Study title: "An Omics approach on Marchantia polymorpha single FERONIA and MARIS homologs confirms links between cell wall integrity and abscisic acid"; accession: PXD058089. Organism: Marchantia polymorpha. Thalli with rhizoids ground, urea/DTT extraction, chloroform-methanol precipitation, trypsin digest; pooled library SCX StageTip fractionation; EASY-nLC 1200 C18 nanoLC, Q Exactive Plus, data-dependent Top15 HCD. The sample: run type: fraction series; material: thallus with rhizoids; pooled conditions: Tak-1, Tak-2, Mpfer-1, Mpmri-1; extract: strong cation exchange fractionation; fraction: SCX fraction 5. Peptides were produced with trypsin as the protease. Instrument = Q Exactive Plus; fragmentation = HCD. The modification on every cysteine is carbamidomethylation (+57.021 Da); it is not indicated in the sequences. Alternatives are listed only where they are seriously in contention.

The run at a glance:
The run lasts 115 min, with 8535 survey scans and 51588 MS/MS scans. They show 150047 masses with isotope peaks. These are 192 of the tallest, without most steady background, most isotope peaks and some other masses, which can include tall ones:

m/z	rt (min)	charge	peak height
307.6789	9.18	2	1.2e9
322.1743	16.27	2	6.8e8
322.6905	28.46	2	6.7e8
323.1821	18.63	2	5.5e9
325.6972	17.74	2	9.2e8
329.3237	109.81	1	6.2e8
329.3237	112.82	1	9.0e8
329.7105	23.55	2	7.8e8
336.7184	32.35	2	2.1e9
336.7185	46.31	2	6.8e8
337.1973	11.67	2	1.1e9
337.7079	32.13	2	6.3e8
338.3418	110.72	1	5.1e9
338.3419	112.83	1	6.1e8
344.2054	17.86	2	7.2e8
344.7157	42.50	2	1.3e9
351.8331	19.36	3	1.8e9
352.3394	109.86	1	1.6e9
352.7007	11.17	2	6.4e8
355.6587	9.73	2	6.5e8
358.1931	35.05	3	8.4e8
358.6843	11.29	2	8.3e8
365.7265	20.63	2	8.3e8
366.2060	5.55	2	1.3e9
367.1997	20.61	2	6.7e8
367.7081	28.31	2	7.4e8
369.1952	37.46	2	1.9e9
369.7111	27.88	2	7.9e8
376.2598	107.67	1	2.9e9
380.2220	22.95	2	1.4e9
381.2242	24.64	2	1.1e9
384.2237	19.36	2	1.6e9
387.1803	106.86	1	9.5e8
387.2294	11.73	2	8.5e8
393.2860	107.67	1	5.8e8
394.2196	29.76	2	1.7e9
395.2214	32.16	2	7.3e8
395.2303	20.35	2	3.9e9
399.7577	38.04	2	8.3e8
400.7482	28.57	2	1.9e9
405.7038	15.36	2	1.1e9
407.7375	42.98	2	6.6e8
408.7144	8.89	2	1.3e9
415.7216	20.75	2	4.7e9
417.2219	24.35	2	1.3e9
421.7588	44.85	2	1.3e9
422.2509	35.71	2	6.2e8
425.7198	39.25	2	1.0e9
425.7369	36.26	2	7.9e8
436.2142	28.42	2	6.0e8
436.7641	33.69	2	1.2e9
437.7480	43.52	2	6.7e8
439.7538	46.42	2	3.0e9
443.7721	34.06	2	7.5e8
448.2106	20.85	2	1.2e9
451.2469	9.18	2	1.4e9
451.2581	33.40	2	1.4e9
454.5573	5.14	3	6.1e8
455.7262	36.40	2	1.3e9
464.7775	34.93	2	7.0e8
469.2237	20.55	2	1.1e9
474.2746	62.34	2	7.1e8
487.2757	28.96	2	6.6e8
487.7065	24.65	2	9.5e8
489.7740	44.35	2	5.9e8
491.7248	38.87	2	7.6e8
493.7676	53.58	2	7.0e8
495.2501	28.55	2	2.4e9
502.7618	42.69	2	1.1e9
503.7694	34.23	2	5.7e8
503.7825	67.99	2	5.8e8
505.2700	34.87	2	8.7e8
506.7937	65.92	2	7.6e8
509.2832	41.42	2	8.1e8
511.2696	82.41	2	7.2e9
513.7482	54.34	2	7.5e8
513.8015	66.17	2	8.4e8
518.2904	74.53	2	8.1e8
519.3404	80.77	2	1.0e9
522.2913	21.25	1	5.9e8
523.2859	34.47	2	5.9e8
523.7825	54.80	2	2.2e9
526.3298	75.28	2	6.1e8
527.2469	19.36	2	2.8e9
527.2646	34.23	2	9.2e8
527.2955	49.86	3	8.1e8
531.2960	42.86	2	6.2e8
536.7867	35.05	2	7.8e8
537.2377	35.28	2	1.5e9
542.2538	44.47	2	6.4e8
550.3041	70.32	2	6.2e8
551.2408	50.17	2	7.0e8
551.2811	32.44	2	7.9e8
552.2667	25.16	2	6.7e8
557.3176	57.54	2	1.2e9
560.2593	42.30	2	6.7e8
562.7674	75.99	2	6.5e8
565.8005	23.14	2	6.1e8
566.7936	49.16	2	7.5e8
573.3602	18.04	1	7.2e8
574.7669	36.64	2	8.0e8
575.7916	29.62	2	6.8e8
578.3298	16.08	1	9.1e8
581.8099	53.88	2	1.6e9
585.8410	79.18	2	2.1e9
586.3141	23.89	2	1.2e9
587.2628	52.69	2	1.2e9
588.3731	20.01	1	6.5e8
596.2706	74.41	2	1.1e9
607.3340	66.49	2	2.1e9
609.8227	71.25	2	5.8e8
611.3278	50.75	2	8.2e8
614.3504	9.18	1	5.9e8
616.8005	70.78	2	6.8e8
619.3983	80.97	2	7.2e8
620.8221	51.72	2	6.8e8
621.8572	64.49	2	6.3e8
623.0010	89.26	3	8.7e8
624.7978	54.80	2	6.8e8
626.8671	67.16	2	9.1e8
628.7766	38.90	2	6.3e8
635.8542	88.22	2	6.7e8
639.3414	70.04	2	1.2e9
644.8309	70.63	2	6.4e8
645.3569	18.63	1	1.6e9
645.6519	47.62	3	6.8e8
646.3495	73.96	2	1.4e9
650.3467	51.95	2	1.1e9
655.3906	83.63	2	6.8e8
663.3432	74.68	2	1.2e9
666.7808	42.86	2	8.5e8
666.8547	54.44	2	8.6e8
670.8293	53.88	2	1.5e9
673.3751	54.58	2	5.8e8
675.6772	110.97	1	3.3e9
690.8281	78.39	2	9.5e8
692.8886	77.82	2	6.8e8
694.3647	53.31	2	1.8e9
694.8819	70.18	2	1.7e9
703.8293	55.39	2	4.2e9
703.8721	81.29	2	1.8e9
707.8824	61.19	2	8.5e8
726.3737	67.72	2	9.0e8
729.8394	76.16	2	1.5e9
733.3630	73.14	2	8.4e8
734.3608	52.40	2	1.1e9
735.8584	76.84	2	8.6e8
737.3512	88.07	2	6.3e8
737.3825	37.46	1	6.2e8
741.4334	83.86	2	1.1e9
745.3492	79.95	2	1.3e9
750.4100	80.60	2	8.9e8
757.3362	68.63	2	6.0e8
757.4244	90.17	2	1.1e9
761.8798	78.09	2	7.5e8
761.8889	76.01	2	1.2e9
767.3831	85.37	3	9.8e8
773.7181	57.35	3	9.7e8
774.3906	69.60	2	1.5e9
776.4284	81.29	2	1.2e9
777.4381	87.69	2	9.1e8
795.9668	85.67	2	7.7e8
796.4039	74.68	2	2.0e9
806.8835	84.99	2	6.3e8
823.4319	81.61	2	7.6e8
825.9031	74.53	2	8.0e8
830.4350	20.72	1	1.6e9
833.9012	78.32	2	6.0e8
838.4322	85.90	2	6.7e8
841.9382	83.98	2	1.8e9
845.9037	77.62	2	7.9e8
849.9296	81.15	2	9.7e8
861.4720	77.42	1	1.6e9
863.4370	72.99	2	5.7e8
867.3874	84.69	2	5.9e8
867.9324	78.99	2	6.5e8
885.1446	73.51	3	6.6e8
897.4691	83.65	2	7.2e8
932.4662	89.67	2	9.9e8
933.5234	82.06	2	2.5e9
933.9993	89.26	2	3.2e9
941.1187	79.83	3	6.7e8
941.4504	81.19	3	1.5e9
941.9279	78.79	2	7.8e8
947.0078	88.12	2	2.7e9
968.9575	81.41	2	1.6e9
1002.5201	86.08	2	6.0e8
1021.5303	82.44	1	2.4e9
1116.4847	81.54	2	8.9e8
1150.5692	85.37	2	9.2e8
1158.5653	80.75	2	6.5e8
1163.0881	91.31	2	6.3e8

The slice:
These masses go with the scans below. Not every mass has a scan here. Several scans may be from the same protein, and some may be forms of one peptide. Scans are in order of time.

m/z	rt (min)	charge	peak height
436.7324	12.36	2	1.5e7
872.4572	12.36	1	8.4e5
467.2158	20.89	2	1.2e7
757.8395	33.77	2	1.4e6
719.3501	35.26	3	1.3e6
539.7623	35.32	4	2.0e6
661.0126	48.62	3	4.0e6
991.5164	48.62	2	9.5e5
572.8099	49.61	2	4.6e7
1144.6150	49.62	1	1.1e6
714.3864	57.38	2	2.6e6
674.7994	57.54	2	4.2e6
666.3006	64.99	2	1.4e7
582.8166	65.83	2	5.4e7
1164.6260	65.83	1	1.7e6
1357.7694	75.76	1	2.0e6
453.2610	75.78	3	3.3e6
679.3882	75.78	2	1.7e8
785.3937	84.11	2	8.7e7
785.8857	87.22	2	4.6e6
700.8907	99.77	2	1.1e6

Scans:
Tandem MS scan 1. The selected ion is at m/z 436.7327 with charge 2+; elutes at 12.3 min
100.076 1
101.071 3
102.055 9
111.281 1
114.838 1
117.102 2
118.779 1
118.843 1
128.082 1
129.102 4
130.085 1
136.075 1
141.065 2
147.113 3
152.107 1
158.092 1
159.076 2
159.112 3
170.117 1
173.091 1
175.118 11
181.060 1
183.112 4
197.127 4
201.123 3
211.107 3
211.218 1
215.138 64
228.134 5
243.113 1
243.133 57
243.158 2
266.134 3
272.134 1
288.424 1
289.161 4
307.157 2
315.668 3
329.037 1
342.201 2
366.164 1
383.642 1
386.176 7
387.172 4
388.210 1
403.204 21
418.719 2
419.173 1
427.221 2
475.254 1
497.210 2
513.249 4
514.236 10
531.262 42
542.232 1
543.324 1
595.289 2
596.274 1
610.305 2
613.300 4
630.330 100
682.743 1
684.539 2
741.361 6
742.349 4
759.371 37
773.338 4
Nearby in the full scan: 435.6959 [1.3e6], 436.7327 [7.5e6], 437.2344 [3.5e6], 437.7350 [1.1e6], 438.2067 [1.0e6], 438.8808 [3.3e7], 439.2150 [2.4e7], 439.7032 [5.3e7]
Proposed sequence: LEVQNNR (99%)
From: Endoplasmic reticulum transmembrane protein (Mp_1g10890, A0AAF6ANT6)
Fragment ions:
101.071 Imm-Q
102.055 Imm-E
158.092 y1-NH3+
175.118 y1+
215.138 a2+
228.134 int VQ
243.133 b2+
266.134 y4++
272.134 y2-NH3+
289.161 y2+
307.157 y5-NH3++
315.668 y5++
342.201 b3+
386.176 y3-NH3+
403.204 y3+
513.249 y4-H2O+
514.236 y4-NH3+
531.262 y4+
613.300 y5-NH3+
630.330 y5+
741.361 y6-H2O+
742.349 y6-NH3+
759.371 y6+

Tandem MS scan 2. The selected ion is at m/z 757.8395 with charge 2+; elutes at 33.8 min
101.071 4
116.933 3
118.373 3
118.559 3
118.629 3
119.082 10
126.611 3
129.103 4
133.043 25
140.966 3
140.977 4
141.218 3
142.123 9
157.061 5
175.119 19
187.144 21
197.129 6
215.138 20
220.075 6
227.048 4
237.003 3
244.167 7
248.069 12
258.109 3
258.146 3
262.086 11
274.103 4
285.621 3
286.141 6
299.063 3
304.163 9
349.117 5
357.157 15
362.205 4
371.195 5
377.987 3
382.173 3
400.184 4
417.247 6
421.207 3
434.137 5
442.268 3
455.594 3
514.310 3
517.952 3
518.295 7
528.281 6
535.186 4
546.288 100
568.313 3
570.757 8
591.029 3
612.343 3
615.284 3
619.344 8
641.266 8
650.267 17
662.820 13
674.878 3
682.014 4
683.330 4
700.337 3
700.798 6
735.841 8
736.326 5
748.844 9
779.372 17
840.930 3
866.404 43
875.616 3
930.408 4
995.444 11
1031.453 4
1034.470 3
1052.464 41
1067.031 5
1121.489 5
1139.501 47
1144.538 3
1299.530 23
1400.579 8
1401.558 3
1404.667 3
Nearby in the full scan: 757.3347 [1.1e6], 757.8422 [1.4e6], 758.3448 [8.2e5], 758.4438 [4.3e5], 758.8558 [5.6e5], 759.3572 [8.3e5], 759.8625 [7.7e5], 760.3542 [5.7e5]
Proposed sequence: ITCSGESCTTLER picked at isotope +1 (99%)
From: Endoplasmic reticulum transmembrane protein (Mp_1g10890, A0AAF6ANT6)
Fragment ions:
133.043 Imm-C(cam)
175.119 y1+
187.144 a2+
197.129 b2-H2O+
215.138 b2+
220.075 int CS-CO
248.069 int CS
262.086 int TC
274.103 int SGE
304.163 y2+
349.117 int TCS
357.157 b3-H2O+
417.247 y3+
434.137 int CSGE
518.295 y4+
619.344 y5+
641.266 y11-H2O++
650.267 y11++
700.798 y12++
779.372 y6+
866.404 y7+
995.444 y8+
1034.470 y9-H2O+
1052.464 y9+
1121.489 y10-H2O+
1139.501 y10+
1299.530 y11+
1400.579 y12+

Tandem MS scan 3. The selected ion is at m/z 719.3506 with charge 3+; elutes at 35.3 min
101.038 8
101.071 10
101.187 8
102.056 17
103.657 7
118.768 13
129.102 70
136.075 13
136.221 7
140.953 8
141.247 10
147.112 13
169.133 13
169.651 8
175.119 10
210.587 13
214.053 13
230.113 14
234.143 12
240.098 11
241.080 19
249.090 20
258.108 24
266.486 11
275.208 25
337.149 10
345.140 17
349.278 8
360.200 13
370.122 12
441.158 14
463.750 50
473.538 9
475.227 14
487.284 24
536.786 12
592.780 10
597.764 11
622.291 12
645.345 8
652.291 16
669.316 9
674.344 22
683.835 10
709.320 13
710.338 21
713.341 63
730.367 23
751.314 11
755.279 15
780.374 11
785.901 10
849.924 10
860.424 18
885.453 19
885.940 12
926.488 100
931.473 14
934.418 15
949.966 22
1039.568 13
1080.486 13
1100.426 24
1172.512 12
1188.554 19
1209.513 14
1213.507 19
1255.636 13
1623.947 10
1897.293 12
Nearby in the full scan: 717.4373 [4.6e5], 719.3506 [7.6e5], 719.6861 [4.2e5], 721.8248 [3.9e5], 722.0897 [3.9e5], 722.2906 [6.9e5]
Proposed sequence: QEEAEADKSELPVNEPDKK (99%)
From: ATP-dependent RNA helicase (AXG93_1247s1070, A0A176WPU2)
Fragment ions:
101.071 a1+
102.056 Imm-E
129.102 y1-H2O+
147.112 y1+
230.113 a2+
240.098 b2-H2O+
241.080 b2-NH3+
258.108 b2+
275.208 y2+
370.122 b3-NH3+
441.158 b4-NH3+
463.750 y8++
487.284 y4+
652.291 int PVNEPD
713.341 precursor-H2O+++
730.367 y6+
755.279 b7-H2O+
849.924 y15++
885.453 y16++
926.488 y8+
949.966 y17++
1039.568 y9+
1100.426 b10-NH3+
1213.507 b11-NH3+
1255.636 y11+

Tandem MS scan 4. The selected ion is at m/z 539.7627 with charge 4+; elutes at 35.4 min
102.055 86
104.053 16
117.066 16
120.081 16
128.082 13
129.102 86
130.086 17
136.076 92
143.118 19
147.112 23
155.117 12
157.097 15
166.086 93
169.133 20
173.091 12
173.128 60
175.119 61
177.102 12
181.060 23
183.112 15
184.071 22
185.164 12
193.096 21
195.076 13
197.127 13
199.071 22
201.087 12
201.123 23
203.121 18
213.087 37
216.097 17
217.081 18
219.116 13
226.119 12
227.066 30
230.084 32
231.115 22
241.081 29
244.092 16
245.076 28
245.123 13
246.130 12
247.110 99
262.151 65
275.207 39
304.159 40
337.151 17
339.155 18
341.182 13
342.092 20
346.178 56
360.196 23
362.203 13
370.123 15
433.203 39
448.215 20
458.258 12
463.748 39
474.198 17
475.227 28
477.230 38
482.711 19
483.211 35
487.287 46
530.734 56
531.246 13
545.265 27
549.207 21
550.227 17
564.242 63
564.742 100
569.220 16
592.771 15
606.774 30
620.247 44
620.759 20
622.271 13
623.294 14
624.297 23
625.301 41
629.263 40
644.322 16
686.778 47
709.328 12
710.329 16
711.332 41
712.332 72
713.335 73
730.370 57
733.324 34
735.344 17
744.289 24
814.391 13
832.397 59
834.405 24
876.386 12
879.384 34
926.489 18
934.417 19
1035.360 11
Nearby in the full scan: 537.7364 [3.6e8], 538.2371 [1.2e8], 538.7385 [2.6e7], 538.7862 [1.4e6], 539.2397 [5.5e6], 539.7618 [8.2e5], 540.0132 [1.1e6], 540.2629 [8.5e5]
The same neutral mass as scan 3, in a different charge state and at about the same time. Shared peaks include that scan's y1+, y2+, y4+, y6+, y8+ and y8++.
Proposed sequence: QEEAEADKSELPVNEPDKK (90%)
From: ATP-dependent RNA helicase (AXG93_1247s1070, A0A176WPU2)
Fragment ions:
102.055 Imm-E
129.102 y1-H2O+
130.086 y1-NH3+
147.112 y1+
241.081 b2-NH3+
275.207 y2+
370.123 b3-NH3+
463.748 y8++
487.287 y4+
550.227 b10-H2O++
569.220 b5-H2O+
606.774 b11-H2O++
730.370 y6+
926.489 y8+

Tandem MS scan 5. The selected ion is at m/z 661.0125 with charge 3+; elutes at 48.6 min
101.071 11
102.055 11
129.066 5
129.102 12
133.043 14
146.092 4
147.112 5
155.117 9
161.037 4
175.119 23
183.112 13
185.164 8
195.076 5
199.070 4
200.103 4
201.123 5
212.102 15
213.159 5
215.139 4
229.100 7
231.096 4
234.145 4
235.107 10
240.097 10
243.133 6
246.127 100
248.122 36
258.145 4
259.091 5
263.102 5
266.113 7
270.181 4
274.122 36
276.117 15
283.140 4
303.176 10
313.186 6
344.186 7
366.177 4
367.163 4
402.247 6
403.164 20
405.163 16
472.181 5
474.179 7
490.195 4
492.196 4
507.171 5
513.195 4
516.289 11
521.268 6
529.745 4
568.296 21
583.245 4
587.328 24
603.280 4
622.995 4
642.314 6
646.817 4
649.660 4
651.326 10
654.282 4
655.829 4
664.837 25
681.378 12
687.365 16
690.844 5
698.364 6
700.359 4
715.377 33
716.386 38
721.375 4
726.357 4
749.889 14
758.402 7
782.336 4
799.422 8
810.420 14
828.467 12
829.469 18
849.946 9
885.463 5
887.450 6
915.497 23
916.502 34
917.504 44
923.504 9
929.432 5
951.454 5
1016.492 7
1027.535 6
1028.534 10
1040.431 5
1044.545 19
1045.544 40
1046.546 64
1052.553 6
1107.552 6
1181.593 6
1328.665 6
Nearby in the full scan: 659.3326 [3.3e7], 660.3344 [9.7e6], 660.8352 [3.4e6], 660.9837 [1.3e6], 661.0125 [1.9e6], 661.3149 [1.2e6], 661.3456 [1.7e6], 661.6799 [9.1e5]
Proposed sequence: NPATVGLPSKEEAPVEQSK (99%)
From: ATP-dependent RNA helicase (AXG93_1247s1070, A0A176WPU2)
Fragment ions:
101.071 Imm-Q
102.055 Imm-E
129.102 y1-H2O+
147.112 y1+
195.076 b2-NH3+
212.102 b2+
234.145 y2+
246.127 y4++
258.145 int TVG
266.113 b3-NH3+
270.181 int VGL
283.140 b3+
313.186 int PSK
344.186 y6++
366.177 b4-H2O+
367.163 b4-NH3+
622.995 y18+++
655.829 y12-H2O++
664.837 y12++
687.365 y6+
721.375 y13++
749.889 y14++
758.402 y7+
799.422 y15++
810.420 b16++
849.946 y16++
885.463 y17++
887.450 y8+
1016.492 y9+
1328.665 y12+

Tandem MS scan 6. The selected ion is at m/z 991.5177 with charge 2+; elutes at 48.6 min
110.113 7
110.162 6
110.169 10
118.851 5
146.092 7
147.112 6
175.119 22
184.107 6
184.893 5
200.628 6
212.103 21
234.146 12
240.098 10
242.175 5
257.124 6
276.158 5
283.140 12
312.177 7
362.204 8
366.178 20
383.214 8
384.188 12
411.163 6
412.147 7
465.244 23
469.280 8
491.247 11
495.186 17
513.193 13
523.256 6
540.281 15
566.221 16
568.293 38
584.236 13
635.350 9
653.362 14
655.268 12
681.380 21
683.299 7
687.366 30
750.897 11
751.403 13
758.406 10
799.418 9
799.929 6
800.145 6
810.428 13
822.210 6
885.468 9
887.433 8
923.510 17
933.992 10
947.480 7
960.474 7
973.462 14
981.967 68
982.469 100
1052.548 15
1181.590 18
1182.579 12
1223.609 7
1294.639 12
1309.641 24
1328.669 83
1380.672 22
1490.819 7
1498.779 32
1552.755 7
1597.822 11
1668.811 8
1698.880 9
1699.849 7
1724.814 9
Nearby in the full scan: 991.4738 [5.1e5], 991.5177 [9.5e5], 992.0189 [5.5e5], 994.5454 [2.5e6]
Proposed sequence: NPATVGLPSKEEAPVEQSK picked at isotope +1 (99%)
From: ATP-dependent RNA helicase (AXG93_1247s1070, A0A176WPU2)
Fragment ions:
147.112 y1+
184.107 a2+
212.103 b2+
234.146 y2+
283.140 b3+
362.204 y3+
366.178 b4-H2O+
384.188 b4+
465.244 b5-H2O+
491.247 y4+
523.256 b6-NH3+
540.281 b6+
635.350 b7-H2O+
653.362 b7+
687.366 y6+
758.406 y7+
799.418 y15++
810.428 b16++
885.468 y17++
887.433 y8+
933.992 y18++
1223.609 b12+
1328.669 y12+
1498.779 y14+
1597.822 y15+
1698.880 y16+

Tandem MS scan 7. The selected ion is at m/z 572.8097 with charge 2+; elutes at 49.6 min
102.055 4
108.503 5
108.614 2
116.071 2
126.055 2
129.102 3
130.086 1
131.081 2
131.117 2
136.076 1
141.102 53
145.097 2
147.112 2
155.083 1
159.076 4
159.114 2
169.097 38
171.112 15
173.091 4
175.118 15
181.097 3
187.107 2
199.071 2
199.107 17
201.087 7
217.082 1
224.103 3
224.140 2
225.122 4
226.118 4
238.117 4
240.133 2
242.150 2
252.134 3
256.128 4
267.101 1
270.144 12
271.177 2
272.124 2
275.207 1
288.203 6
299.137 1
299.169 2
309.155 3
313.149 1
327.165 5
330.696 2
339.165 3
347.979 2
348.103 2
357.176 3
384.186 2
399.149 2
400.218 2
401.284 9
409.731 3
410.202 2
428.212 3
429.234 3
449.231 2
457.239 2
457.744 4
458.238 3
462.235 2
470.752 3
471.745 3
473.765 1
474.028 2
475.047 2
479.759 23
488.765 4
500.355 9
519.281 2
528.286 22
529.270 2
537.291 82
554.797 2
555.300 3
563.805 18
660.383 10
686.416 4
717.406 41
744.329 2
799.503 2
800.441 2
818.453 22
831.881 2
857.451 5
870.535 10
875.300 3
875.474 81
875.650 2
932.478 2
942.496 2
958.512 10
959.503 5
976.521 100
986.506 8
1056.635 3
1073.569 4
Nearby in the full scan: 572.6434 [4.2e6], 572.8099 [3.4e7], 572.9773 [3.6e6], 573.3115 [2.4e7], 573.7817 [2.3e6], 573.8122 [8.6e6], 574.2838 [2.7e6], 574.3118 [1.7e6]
Proposed sequence: APTGTGCVLLR (99%)
From: Large ribosomal subunit protein uL15/eL18 domain-containing protein (AXG93_2782s1060, A0A176WTB9)
Fragment ions:
131.081 int TG-CO
141.102 a2+
159.076 int TG
169.097 b2+
171.112 int PT-CO
175.118 y1+
181.097 int PT-H2O
199.107 int PT
238.117 int PTG-H2O
242.150 a3+
252.134 b3-H2O+
256.128 int PTG
270.144 b3+
271.177 y2-NH3+
288.203 y2+
299.169 a4+
309.155 b4-H2O+
327.165 b4+
330.696 y5++
357.176 int PTGT
400.218 a5+
401.284 y3+
409.731 y7++
410.202 b5-H2O+
428.212 b5+
429.234 y8-H2O++
479.759 y9-H2O++
488.765 y9++
500.355 y4+
528.286 y10-H2O++
537.291 y10++
563.805 precursor-H2O++
660.383 y5+
717.406 y6+
744.329 b8+
800.441 y7-H2O+
818.453 y7+
875.474 y8+
958.512 y9-H2O+
959.503 y9-NH3+
976.521 y9+
1073.569 y10+

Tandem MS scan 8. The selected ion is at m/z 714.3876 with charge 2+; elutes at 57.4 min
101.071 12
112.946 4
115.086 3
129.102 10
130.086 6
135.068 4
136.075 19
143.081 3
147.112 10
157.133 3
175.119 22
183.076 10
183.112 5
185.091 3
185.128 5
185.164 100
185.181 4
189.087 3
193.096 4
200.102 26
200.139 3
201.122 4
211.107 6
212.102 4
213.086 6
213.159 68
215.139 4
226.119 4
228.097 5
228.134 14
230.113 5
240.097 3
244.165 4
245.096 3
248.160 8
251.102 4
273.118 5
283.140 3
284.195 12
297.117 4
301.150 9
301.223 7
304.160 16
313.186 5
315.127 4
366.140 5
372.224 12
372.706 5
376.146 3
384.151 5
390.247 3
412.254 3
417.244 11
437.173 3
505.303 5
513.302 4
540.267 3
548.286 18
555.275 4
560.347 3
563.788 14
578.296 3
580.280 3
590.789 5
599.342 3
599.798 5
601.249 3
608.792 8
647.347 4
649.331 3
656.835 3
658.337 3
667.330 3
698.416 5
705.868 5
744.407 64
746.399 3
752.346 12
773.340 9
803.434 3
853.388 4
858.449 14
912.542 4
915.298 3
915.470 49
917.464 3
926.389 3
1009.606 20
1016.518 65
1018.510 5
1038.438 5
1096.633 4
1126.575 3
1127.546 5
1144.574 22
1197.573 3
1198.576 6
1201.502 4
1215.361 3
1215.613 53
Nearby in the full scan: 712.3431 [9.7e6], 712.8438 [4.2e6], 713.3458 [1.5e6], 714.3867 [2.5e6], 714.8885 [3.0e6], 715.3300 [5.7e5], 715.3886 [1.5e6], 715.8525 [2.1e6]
Proposed sequence: VIAQTGNPVMIER (99%)
From: J domain-containing protein (Mp_1g04600, A0AAF6ALH9)
Fragment ions:
101.071 Imm-Q
157.133 int IA-CO
175.119 y1+
185.128 int IA
185.164 a2+
200.102 int AQ
212.102 int NP
213.159 b2+
230.113 int QT
273.118 int TGN
283.140 int AQT-H2O
284.195 b3+
301.150 int AQT
304.160 y2+
313.186 int IAQ
372.706 y6++
412.254 b4+
417.244 y3+
513.302 b5+
548.286 y4+
563.788 y10-H2O++
599.798 y11-NH3++
647.347 y5+
705.868 precursor-NH3++
744.407 y6+
858.449 y7+
915.470 y8+
1016.518 y9+
1126.575 y10-H2O+
1127.546 y10-NH3+
1144.574 y10+
1198.576 y11-NH3+
1215.613 y11+

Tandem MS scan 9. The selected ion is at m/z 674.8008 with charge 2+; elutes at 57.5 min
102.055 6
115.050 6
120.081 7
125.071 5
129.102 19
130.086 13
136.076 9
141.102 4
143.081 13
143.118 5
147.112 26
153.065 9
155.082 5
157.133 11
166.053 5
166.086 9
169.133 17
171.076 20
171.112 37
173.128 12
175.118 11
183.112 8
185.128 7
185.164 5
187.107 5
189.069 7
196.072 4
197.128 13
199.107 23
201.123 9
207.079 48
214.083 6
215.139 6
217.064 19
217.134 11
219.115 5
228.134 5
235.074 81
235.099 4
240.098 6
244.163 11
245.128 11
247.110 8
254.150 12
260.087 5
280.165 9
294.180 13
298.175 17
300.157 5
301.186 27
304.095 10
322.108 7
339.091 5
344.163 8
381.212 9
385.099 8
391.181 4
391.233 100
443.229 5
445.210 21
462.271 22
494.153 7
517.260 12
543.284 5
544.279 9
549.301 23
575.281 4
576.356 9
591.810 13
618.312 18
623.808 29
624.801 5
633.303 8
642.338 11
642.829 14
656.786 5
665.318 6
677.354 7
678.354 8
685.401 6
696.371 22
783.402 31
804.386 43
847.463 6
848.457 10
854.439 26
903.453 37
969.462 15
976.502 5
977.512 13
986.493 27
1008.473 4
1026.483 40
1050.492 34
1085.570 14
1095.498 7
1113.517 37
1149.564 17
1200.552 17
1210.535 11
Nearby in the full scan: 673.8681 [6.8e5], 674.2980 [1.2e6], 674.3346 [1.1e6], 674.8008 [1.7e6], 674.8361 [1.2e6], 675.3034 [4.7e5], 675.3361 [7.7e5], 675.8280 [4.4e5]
Proposed sequence: M[Oxidation]SSGDASFSAPFK picked at isotope +1 (99%)
From: Protein arginine N-methyltransferase domain-containing protein (AXG93_3267s1060, A0A176WNB1)
Fragment ions:
120.081 Imm-F
129.102 y1-H2O+
130.086 y1-NH3+
147.112 y1+
171.076 b2-CH4SO+
207.079 a2+
217.064 b2-H2O+
217.134 int PF-CO
235.074 b2+
245.128 int PF
260.087 int SGD
294.180 y2+
304.095 b3-H2O+
322.108 b3+
391.233 y3+
462.271 y4+
494.153 b5+
549.301 y5+
678.354 y6-H2O+
696.371 y6+
783.402 y7+
854.439 y8+
969.462 y9+
1008.473 y10-H2O+
1026.483 y10+
1095.498 y11-H2O+
1113.517 y11+
1200.552 y12+

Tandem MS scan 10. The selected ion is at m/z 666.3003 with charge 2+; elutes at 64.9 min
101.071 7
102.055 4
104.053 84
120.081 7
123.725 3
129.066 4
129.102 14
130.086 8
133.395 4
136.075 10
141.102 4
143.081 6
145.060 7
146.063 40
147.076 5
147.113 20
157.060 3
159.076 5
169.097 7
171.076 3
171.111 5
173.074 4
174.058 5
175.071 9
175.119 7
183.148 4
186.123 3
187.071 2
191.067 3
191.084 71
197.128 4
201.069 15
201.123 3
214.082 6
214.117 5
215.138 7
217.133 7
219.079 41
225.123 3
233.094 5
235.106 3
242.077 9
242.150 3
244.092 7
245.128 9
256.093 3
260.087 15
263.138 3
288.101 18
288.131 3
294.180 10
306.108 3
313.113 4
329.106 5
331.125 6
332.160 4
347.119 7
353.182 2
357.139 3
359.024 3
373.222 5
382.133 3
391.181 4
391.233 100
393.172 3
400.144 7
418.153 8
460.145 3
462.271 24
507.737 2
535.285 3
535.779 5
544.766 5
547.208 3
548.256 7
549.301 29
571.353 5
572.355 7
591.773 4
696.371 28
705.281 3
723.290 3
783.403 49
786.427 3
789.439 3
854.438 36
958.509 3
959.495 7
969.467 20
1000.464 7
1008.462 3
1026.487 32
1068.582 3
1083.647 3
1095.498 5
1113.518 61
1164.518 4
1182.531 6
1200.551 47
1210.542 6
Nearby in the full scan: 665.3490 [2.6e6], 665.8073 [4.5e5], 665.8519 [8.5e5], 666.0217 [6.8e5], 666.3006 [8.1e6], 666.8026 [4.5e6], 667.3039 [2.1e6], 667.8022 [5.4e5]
Proposed sequence: MSSGDASFSAPFK (99%)
From: Protein arginine N-methyltransferase domain-containing protein (AXG93_3267s1060, A0A176WNB1)
Fragment ions:
104.053 Imm-M
120.081 Imm-F
129.102 y1-H2O+
130.086 y1-NH3+
141.102 int AP-CO
145.060 int SG
147.076 int SS-CO
147.113 y1+
157.060 int SS-H2O
159.076 int AS
169.097 int AP
175.071 int SS
187.071 int DA
191.084 a2+
201.069 b2-H2O+
217.133 int PF-CO
219.079 b2+
235.106 int SF
242.077 int SGD-H2O
244.092 int GDA
245.128 int PF
260.087 int SGD
288.101 b3-H2O+
294.180 y2+
306.108 b3+
331.125 int SGDA
347.119 int SSGD
373.222 y3-H2O+
391.233 y3+
460.145 b5-H2O+
462.271 y4+
548.256 y11-H2O++
549.301 y5+
591.773 y12-H2O++
696.371 y6+
783.403 y7+
854.438 y8+
969.467 y9+
1026.487 y10+
1095.498 y11-H2O+
1113.518 y11+
1182.531 y12-H2O+
1200.551 y12+

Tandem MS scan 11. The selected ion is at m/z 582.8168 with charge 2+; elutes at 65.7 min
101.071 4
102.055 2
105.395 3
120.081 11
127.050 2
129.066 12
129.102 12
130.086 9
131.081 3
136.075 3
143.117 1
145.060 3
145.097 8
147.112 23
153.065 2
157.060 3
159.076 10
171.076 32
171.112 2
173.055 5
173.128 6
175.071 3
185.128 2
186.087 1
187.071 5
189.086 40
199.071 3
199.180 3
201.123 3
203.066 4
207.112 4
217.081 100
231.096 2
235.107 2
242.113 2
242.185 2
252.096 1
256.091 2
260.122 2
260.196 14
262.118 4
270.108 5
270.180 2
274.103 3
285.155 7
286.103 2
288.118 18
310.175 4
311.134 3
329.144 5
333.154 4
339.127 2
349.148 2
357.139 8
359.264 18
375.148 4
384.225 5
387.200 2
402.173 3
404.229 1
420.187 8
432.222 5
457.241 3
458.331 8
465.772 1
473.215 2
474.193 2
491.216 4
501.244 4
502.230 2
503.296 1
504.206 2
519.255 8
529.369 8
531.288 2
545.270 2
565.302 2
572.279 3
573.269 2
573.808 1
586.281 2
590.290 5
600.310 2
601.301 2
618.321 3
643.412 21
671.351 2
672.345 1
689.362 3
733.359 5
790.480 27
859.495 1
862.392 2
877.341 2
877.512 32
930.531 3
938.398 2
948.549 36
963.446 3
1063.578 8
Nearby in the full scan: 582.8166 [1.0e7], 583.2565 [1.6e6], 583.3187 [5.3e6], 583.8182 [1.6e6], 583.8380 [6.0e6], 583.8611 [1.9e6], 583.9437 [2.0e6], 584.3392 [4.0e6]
Proposed sequence: TDASFNAVVLK (99%)
From: Large ribosomal subunit protein uL15/eL18 domain-containing protein (AXG93_2782s1060, A0A176WTB9)
Fragment ions:
120.081 Imm-F
129.102 y1-H2O+
130.086 y1-NH3+
131.081 int AS-CO
143.117 int AV-CO
147.112 y1+
159.076 int AS
171.112 int AV
186.087 int NA
187.071 int DA
189.086 a2+
199.071 b2-H2O+
207.112 int SF-CO
217.081 b2+
235.107 int SF
242.185 y2-H2O+
256.091 int DAS-H2O
260.122 a3+
260.196 y2+
262.118 int FN
270.108 b3-H2O+
270.180 int AVV
274.103 int DAS
285.155 int NAV
288.118 b3+
333.154 int FNA
349.148 int SFN
357.139 b4-H2O+
359.264 y3+
375.148 b4+
384.225 int NAVV
420.187 int ASFN
432.222 int FNAV
458.331 y4+
465.772 y9-H2O++
504.206 b5-H2O+
529.369 y5+
573.808 precursor-H2O++
643.412 y6+
790.480 y7+
859.495 y8-H2O+
877.512 y8+
930.531 y9-H2O+
948.549 y9+
1063.578 y10+
Looks chimeric with: SDTEFEFYK (2+, m/z 583.26): b2+ 203.066, y2+ 310.175, y3+ 457.241, y4+ 586.281, y6+ 862.392, y7+ 963.446

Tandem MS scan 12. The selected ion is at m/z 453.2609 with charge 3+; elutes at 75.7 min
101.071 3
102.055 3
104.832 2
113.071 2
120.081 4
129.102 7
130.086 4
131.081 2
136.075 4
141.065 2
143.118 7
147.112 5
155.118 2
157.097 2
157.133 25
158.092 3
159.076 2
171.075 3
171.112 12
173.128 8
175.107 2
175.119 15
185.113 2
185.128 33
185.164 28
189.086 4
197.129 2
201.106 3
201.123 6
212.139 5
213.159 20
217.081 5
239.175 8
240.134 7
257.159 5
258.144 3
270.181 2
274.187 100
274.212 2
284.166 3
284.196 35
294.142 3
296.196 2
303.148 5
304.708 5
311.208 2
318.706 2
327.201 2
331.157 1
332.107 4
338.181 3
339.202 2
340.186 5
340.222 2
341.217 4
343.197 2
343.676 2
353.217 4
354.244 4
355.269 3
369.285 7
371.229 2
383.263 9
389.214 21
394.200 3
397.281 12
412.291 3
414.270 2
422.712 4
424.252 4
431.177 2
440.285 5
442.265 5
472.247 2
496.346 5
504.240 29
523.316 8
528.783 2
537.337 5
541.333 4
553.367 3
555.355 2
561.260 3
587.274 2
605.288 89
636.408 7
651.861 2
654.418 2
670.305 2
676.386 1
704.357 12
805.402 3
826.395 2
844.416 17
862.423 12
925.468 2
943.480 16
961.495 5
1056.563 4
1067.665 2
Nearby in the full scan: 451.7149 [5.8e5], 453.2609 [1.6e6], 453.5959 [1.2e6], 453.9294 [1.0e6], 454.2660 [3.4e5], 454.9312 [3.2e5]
Proposed sequence: IAVIVGTVTDDVR (99%)
From: Large ribosomal subunit protein uL15/eL18 domain-containing protein (AXG93_2782s1060, A0A176WTB9)
Fragment ions:
129.102 int VG-CO
131.081 int GT-CO
141.065 int GT-H2O
143.118 int AV-CO
157.097 int VG
157.133 a2+
158.092 y1-NH3+
159.076 int GT
171.112 int AV
173.128 int TV-CO
175.119 y1+
185.128 b2+
185.164 int VI-CO
189.086 int TD-CO
201.123 int TV
213.159 int VI
217.081 int TD
240.134 int VGT-H2O
257.159 y2-NH3+
258.144 int VGT
270.181 int IVG
274.187 y2+
284.196 b3+
294.142 y5-H2O++
303.148 y5++
332.107 int TDD
343.676 y6-H2O++
369.285 a4+
371.229 int IVGT
383.263 int AVIV
389.214 y3+
394.200 y7-H2O++
397.281 b4+
422.712 y8-H2O++
431.177 int VTDD
472.247 y9-H2O++
496.346 b5+
504.240 y4+
528.783 y10-H2O++
553.367 b6+
587.274 y5-H2O+
605.288 y5+
636.408 b7-H2O+
654.418 b7+
704.357 y6+
805.402 y7+
844.416 y8-H2O+
862.423 y8+
943.480 y9-H2O+
961.495 y9+
1056.563 y10-H2O+

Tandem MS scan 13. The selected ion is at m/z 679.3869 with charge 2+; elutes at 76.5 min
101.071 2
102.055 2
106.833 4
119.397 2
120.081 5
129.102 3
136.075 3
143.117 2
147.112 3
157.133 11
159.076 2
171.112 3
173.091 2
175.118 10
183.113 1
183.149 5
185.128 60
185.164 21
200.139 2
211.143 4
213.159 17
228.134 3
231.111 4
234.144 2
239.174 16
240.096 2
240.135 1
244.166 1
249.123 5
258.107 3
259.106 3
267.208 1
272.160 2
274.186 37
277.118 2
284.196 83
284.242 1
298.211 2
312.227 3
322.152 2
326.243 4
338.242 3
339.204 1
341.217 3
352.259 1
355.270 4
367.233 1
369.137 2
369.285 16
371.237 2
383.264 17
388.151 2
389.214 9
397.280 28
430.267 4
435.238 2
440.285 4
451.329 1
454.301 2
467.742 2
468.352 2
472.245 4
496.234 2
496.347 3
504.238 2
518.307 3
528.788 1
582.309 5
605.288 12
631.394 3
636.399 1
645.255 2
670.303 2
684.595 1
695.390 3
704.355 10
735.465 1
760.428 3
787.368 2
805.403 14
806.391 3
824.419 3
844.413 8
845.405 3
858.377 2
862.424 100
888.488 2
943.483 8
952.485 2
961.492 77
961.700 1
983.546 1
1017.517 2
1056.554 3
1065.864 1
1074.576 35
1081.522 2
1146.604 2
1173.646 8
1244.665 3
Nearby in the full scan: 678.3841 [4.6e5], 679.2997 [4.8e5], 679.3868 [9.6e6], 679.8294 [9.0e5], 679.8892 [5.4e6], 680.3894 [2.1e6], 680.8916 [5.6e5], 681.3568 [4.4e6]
Same neutral mass as scan 12, at another charge. The peaks in common include that scan's y2+, y3+, y4+, y5+, y6+, y7+, y8+ and y9+.
Proposed sequence: IAVIVGTVTDDVR (99%)
From: Large ribosomal subunit protein uL15/eL18 domain-containing protein (AXG93_2782s1060, A0A176WTB9)
Fragment ions:
143.117 int AV-CO
157.133 a2+
159.076 int GT
171.112 int AV
175.118 y1+
185.128 b2+
185.164 int VI-CO
213.159 int VI
274.186 y2+
284.196 b3+
312.227 int VIV
369.285 a4+
383.264 int AVIV
389.214 y3+
397.280 b4+
468.352 a5+
472.245 y9-H2O++
496.347 b5+
504.238 y4+
528.788 y10-H2O++
605.288 y5+
704.355 y6+
805.403 y7+
844.413 y8-H2O+
845.405 y8-NH3+
862.424 y8+
943.483 y9-H2O+
961.492 y9+
1074.576 y10+
1173.646 y11+

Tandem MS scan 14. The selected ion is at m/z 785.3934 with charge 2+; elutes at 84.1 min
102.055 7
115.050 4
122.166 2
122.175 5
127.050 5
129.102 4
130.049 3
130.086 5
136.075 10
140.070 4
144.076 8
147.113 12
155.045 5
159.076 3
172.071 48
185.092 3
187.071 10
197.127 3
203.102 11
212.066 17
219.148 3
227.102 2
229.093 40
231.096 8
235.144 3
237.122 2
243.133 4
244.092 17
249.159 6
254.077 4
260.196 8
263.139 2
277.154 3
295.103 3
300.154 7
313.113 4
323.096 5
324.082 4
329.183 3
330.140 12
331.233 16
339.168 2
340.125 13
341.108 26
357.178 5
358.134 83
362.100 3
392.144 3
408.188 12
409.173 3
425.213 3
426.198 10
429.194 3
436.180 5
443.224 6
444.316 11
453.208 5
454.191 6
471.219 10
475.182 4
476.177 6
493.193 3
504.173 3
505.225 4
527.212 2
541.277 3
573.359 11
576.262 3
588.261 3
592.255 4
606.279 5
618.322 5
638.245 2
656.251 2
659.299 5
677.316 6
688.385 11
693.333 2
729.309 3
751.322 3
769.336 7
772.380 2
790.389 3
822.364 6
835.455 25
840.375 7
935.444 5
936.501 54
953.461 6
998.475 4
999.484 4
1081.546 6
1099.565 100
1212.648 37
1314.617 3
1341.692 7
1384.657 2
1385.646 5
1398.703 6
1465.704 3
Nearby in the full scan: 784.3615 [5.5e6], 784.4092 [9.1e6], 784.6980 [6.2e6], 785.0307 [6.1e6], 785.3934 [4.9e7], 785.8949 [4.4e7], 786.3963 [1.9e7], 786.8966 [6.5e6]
Proposed sequence: NGGEIYTFDELALK (99%)
From: Large ribosomal subunit protein uL15/eL18 domain-containing protein (AXG93_2782s1060, A0A176WTB9)
Fragment ions:
102.055 Imm-E
115.050 int GG
129.102 y1-H2O+
130.086 y1-NH3+
136.075 Imm-Y
144.076 a2+
147.113 y1+
155.045 b2-NH3+
159.076 int GE-CO
172.071 b2+
187.071 int GE
212.066 b3-NH3+
229.093 b3+
243.133 int EI
244.092 int GGE
249.159 int IY-CO
260.196 y2+
277.154 int IY
300.154 int GEI
330.140 a4+
331.233 y3+
340.125 b4-H2O+
341.108 b4-NH3+
357.178 int GGEI
358.134 b4+
392.144 int FDE
429.194 int DELA
443.224 a5+
444.316 y4+
453.208 b5-H2O+
454.191 b5-NH3+
471.219 b5+
493.193 int TFDE
505.225 int FDEL
527.212 int YTFD
541.277 y9-H2O++
573.359 y5+
688.385 y6+
835.455 y7+
936.501 y8+
1081.546 y9-H2O+
1099.565 y9+
1212.648 y10+
1341.692 y11+
1398.703 y12+

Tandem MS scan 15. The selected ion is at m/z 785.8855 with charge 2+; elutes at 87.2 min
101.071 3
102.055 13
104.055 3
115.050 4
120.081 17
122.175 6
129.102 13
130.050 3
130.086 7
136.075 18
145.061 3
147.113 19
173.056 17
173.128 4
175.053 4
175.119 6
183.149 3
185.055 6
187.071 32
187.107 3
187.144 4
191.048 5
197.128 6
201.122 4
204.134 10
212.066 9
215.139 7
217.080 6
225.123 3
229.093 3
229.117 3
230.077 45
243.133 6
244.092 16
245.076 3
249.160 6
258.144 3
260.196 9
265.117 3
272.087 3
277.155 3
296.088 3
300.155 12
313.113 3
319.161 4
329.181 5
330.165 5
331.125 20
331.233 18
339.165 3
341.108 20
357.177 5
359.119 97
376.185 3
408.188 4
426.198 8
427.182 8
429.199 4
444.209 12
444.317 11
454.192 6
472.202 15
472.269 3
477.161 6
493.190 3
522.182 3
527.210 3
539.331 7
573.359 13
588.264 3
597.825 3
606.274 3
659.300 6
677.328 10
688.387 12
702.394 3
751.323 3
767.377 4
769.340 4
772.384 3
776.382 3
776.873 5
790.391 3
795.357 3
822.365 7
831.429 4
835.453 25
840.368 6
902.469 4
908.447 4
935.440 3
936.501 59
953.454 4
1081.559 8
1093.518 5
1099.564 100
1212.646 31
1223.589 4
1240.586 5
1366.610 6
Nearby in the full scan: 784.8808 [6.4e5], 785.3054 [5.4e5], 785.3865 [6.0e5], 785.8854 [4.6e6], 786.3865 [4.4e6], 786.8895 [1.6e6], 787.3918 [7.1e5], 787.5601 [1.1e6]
Compared with scan 14, this peptide measures about 0.98 Da heavier. The peaks in common include that scan's y3+, y4+, y5+, y6+, y7+, y8+, y9+ and y10+. Shifted by that mass: that scan's b2+ to 173.056, b3+ to 230.077, b4+ to 359.119, b5+ to 472.202.
Proposed sequence: N[Deamidated]GGEIYTFDELALK (99%)
From: Large ribosomal subunit protein uL15/eL18 domain-containing protein (AXG93_2782s1060, A0A176WTB9)
Fragment ions:
102.055 Imm-E
115.050 int GG
120.081 Imm-F
129.102 y1-H2O+
130.086 y1-NH3+
136.075 Imm-Y
145.061 a2+
147.113 y1+
173.056 b2+
187.071 int GE
212.066 b3-H2O+
215.139 int EI-CO
217.080 int DE-CO
225.123 int EI-H2O
230.077 b3+
243.133 int EI
244.092 int GGE
245.076 int DE
249.160 int IY-CO
260.196 y2+
265.117 int YT
277.155 int IY
300.155 int GEI
331.125 a4+
331.233 y3+
341.108 b4-H2O+
357.177 int GGEI
359.119 b4+
429.199 int DELA
444.209 a5+
444.317 y4+
454.192 b5-H2O+
472.202 b5+
493.190 int TFDE
527.210 int YTFD
573.359 y5+
597.825 y10-H2O++
688.387 y6+
776.873 precursor-H2O++
835.453 y7+
936.501 y8+
1081.559 y9-H2O+
1099.564 y9+
1212.646 y10+

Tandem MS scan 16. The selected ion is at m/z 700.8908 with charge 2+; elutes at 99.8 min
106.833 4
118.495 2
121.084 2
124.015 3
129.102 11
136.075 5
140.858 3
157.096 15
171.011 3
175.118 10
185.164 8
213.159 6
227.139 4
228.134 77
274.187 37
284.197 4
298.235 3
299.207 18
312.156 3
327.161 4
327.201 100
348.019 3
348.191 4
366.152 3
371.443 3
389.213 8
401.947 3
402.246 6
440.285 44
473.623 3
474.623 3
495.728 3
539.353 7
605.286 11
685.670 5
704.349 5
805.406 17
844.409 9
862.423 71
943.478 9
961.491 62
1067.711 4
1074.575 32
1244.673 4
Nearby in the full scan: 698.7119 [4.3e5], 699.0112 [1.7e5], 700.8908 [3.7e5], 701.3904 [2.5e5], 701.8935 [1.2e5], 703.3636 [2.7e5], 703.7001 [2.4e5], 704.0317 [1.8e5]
Relative to scan 12, the neutral mass is about 43.01 Da heavier. Shared peaks include scan 12's y1+, y2+, y3+, y5+, y6+, y7+, y8+ and y9+. Shifted by that mass: that scan's b2+ to 228.134, b3+ to 327.201, b4+ to 440.285, b5+ to 539.353.
Proposed sequence: [Carbamyl]-IAVIVGTVTDDVR (90%)
From: Large ribosomal subunit protein uL15/eL18 domain-containing protein (AXG93_2782s1060, A0A176WTB9)
Fragment ions:
129.102 a1+
157.096 b1+
175.118 y1+
185.164 int VI-CO
213.159 int VI
228.134 b2+
274.187 y2+
284.197 int AVI
299.207 a3+
327.201 b3+
389.213 y3+
440.285 b4+
539.353 b5+
605.286 y5+
704.349 y6+
805.406 y7+
844.409 y8-H2O+
862.423 y8+
943.478 y9-H2O+
961.491 y9+
1074.575 y10+
1244.673 y12+

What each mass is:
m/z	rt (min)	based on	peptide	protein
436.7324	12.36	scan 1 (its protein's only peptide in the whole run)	LEVQNNR	Endoplasmic reticulum transmembrane protein (A0AAF6ANT6) (rests on one peptide)
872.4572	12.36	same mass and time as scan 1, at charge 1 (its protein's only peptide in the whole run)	LEVQNNR	Endoplasmic reticulum transmembrane protein (A0AAF6ANT6) (rests on one peptide)
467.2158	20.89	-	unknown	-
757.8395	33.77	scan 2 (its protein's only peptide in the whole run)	ITCSGESCTTLER picked at isotope +1	Endoplasmic reticulum transmembrane protein (A0AAF6ANT6) (rests on one peptide)
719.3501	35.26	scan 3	QEEAEADKSELPVNEPDKK	ATP-dependent RNA helicase (A0A176WPU2)
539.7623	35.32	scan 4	QEEAEADKSELPVNEPDKK	ATP-dependent RNA helicase (A0A176WPU2)
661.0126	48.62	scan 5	NPATVGLPSKEEAPVEQSK	ATP-dependent RNA helicase (A0A176WPU2)
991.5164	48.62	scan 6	NPATVGLPSKEEAPVEQSK picked at isotope +1	ATP-dependent RNA helicase (A0A176WPU2)
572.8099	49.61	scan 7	APTGTGCVLLR	Large ribosomal subunit protein uL15/eL18 domain-containing protein (A0A176WTB9)
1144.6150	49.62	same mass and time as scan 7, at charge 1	APTGTGCVLLR	Large ribosomal subunit protein uL15/eL18 domain-containing protein (A0A176WTB9)
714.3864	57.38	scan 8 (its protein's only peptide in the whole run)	VIAQTGNPVMIER	J domain-containing protein (A0AAF6ALH9) (rests on one peptide)
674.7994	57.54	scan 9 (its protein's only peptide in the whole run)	M[Oxidation]SSGDASFSAPFK picked at isotope +1	Protein arginine N-methyltransferase domain-containing protein (A0A176WNB1) (rests on one peptide)
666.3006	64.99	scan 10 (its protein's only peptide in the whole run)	MSSGDASFSAPFK	Protein arginine N-methyltransferase domain-containing protein (A0A176WNB1) (rests on one peptide)
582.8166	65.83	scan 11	TDASFNAVVLK	Large ribosomal subunit protein uL15/eL18 domain-containing protein (A0A176WTB9)
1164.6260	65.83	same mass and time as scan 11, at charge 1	TDASFNAVVLK	Large ribosomal subunit protein uL15/eL18 domain-containing protein (A0A176WTB9)
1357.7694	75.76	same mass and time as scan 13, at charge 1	IAVIVGTVTDDVR	Large ribosomal subunit protein uL15/eL18 domain-containing protein (A0A176WTB9)
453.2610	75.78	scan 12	IAVIVGTVTDDVR	Large ribosomal subunit protein uL15/eL18 domain-containing protein (A0A176WTB9)
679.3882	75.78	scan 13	IAVIVGTVTDDVR	Large ribosomal subunit protein uL15/eL18 domain-containing protein (A0A176WTB9)
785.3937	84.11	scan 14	NGGEIYTFDELALK	Large ribosomal subunit protein uL15/eL18 domain-containing protein (A0A176WTB9)
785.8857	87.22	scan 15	N[Deamidated]GGEIYTFDELALK	Large ribosomal subunit protein uL15/eL18 domain-containing protein (A0A176WTB9)
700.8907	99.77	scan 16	[Carbamyl]-IAVIVGTVTDDVR	Large ribosomal subunit protein uL15/eL18 domain-containing protein (A0A176WTB9)

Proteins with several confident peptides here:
- Scans 1 and 2: 2 peptides of Endoplasmic reticulum transmembrane protein (Mp_1g10890, A0AAF6ANT6). These scans cover residues 67-79 and 119-125 of its 129 residues.
- Scans 3, 4, 5 and 6: 2 peptides of ATP-dependent RNA helicase (AXG93_1247s1070, A0A176WPU2). These scans cover residues 41-59 and 285-303 of its 665 residues.
- Scans 7, 11, 12, 13, 14, 15 and 16: 4 peptides of Large ribosomal subunit protein uL15/eL18 domain-containing protein (AXG93_2782s1060, A0A176WTB9). These scans cover residues 69-79, 107-119 and 144-168 of its 216 residues.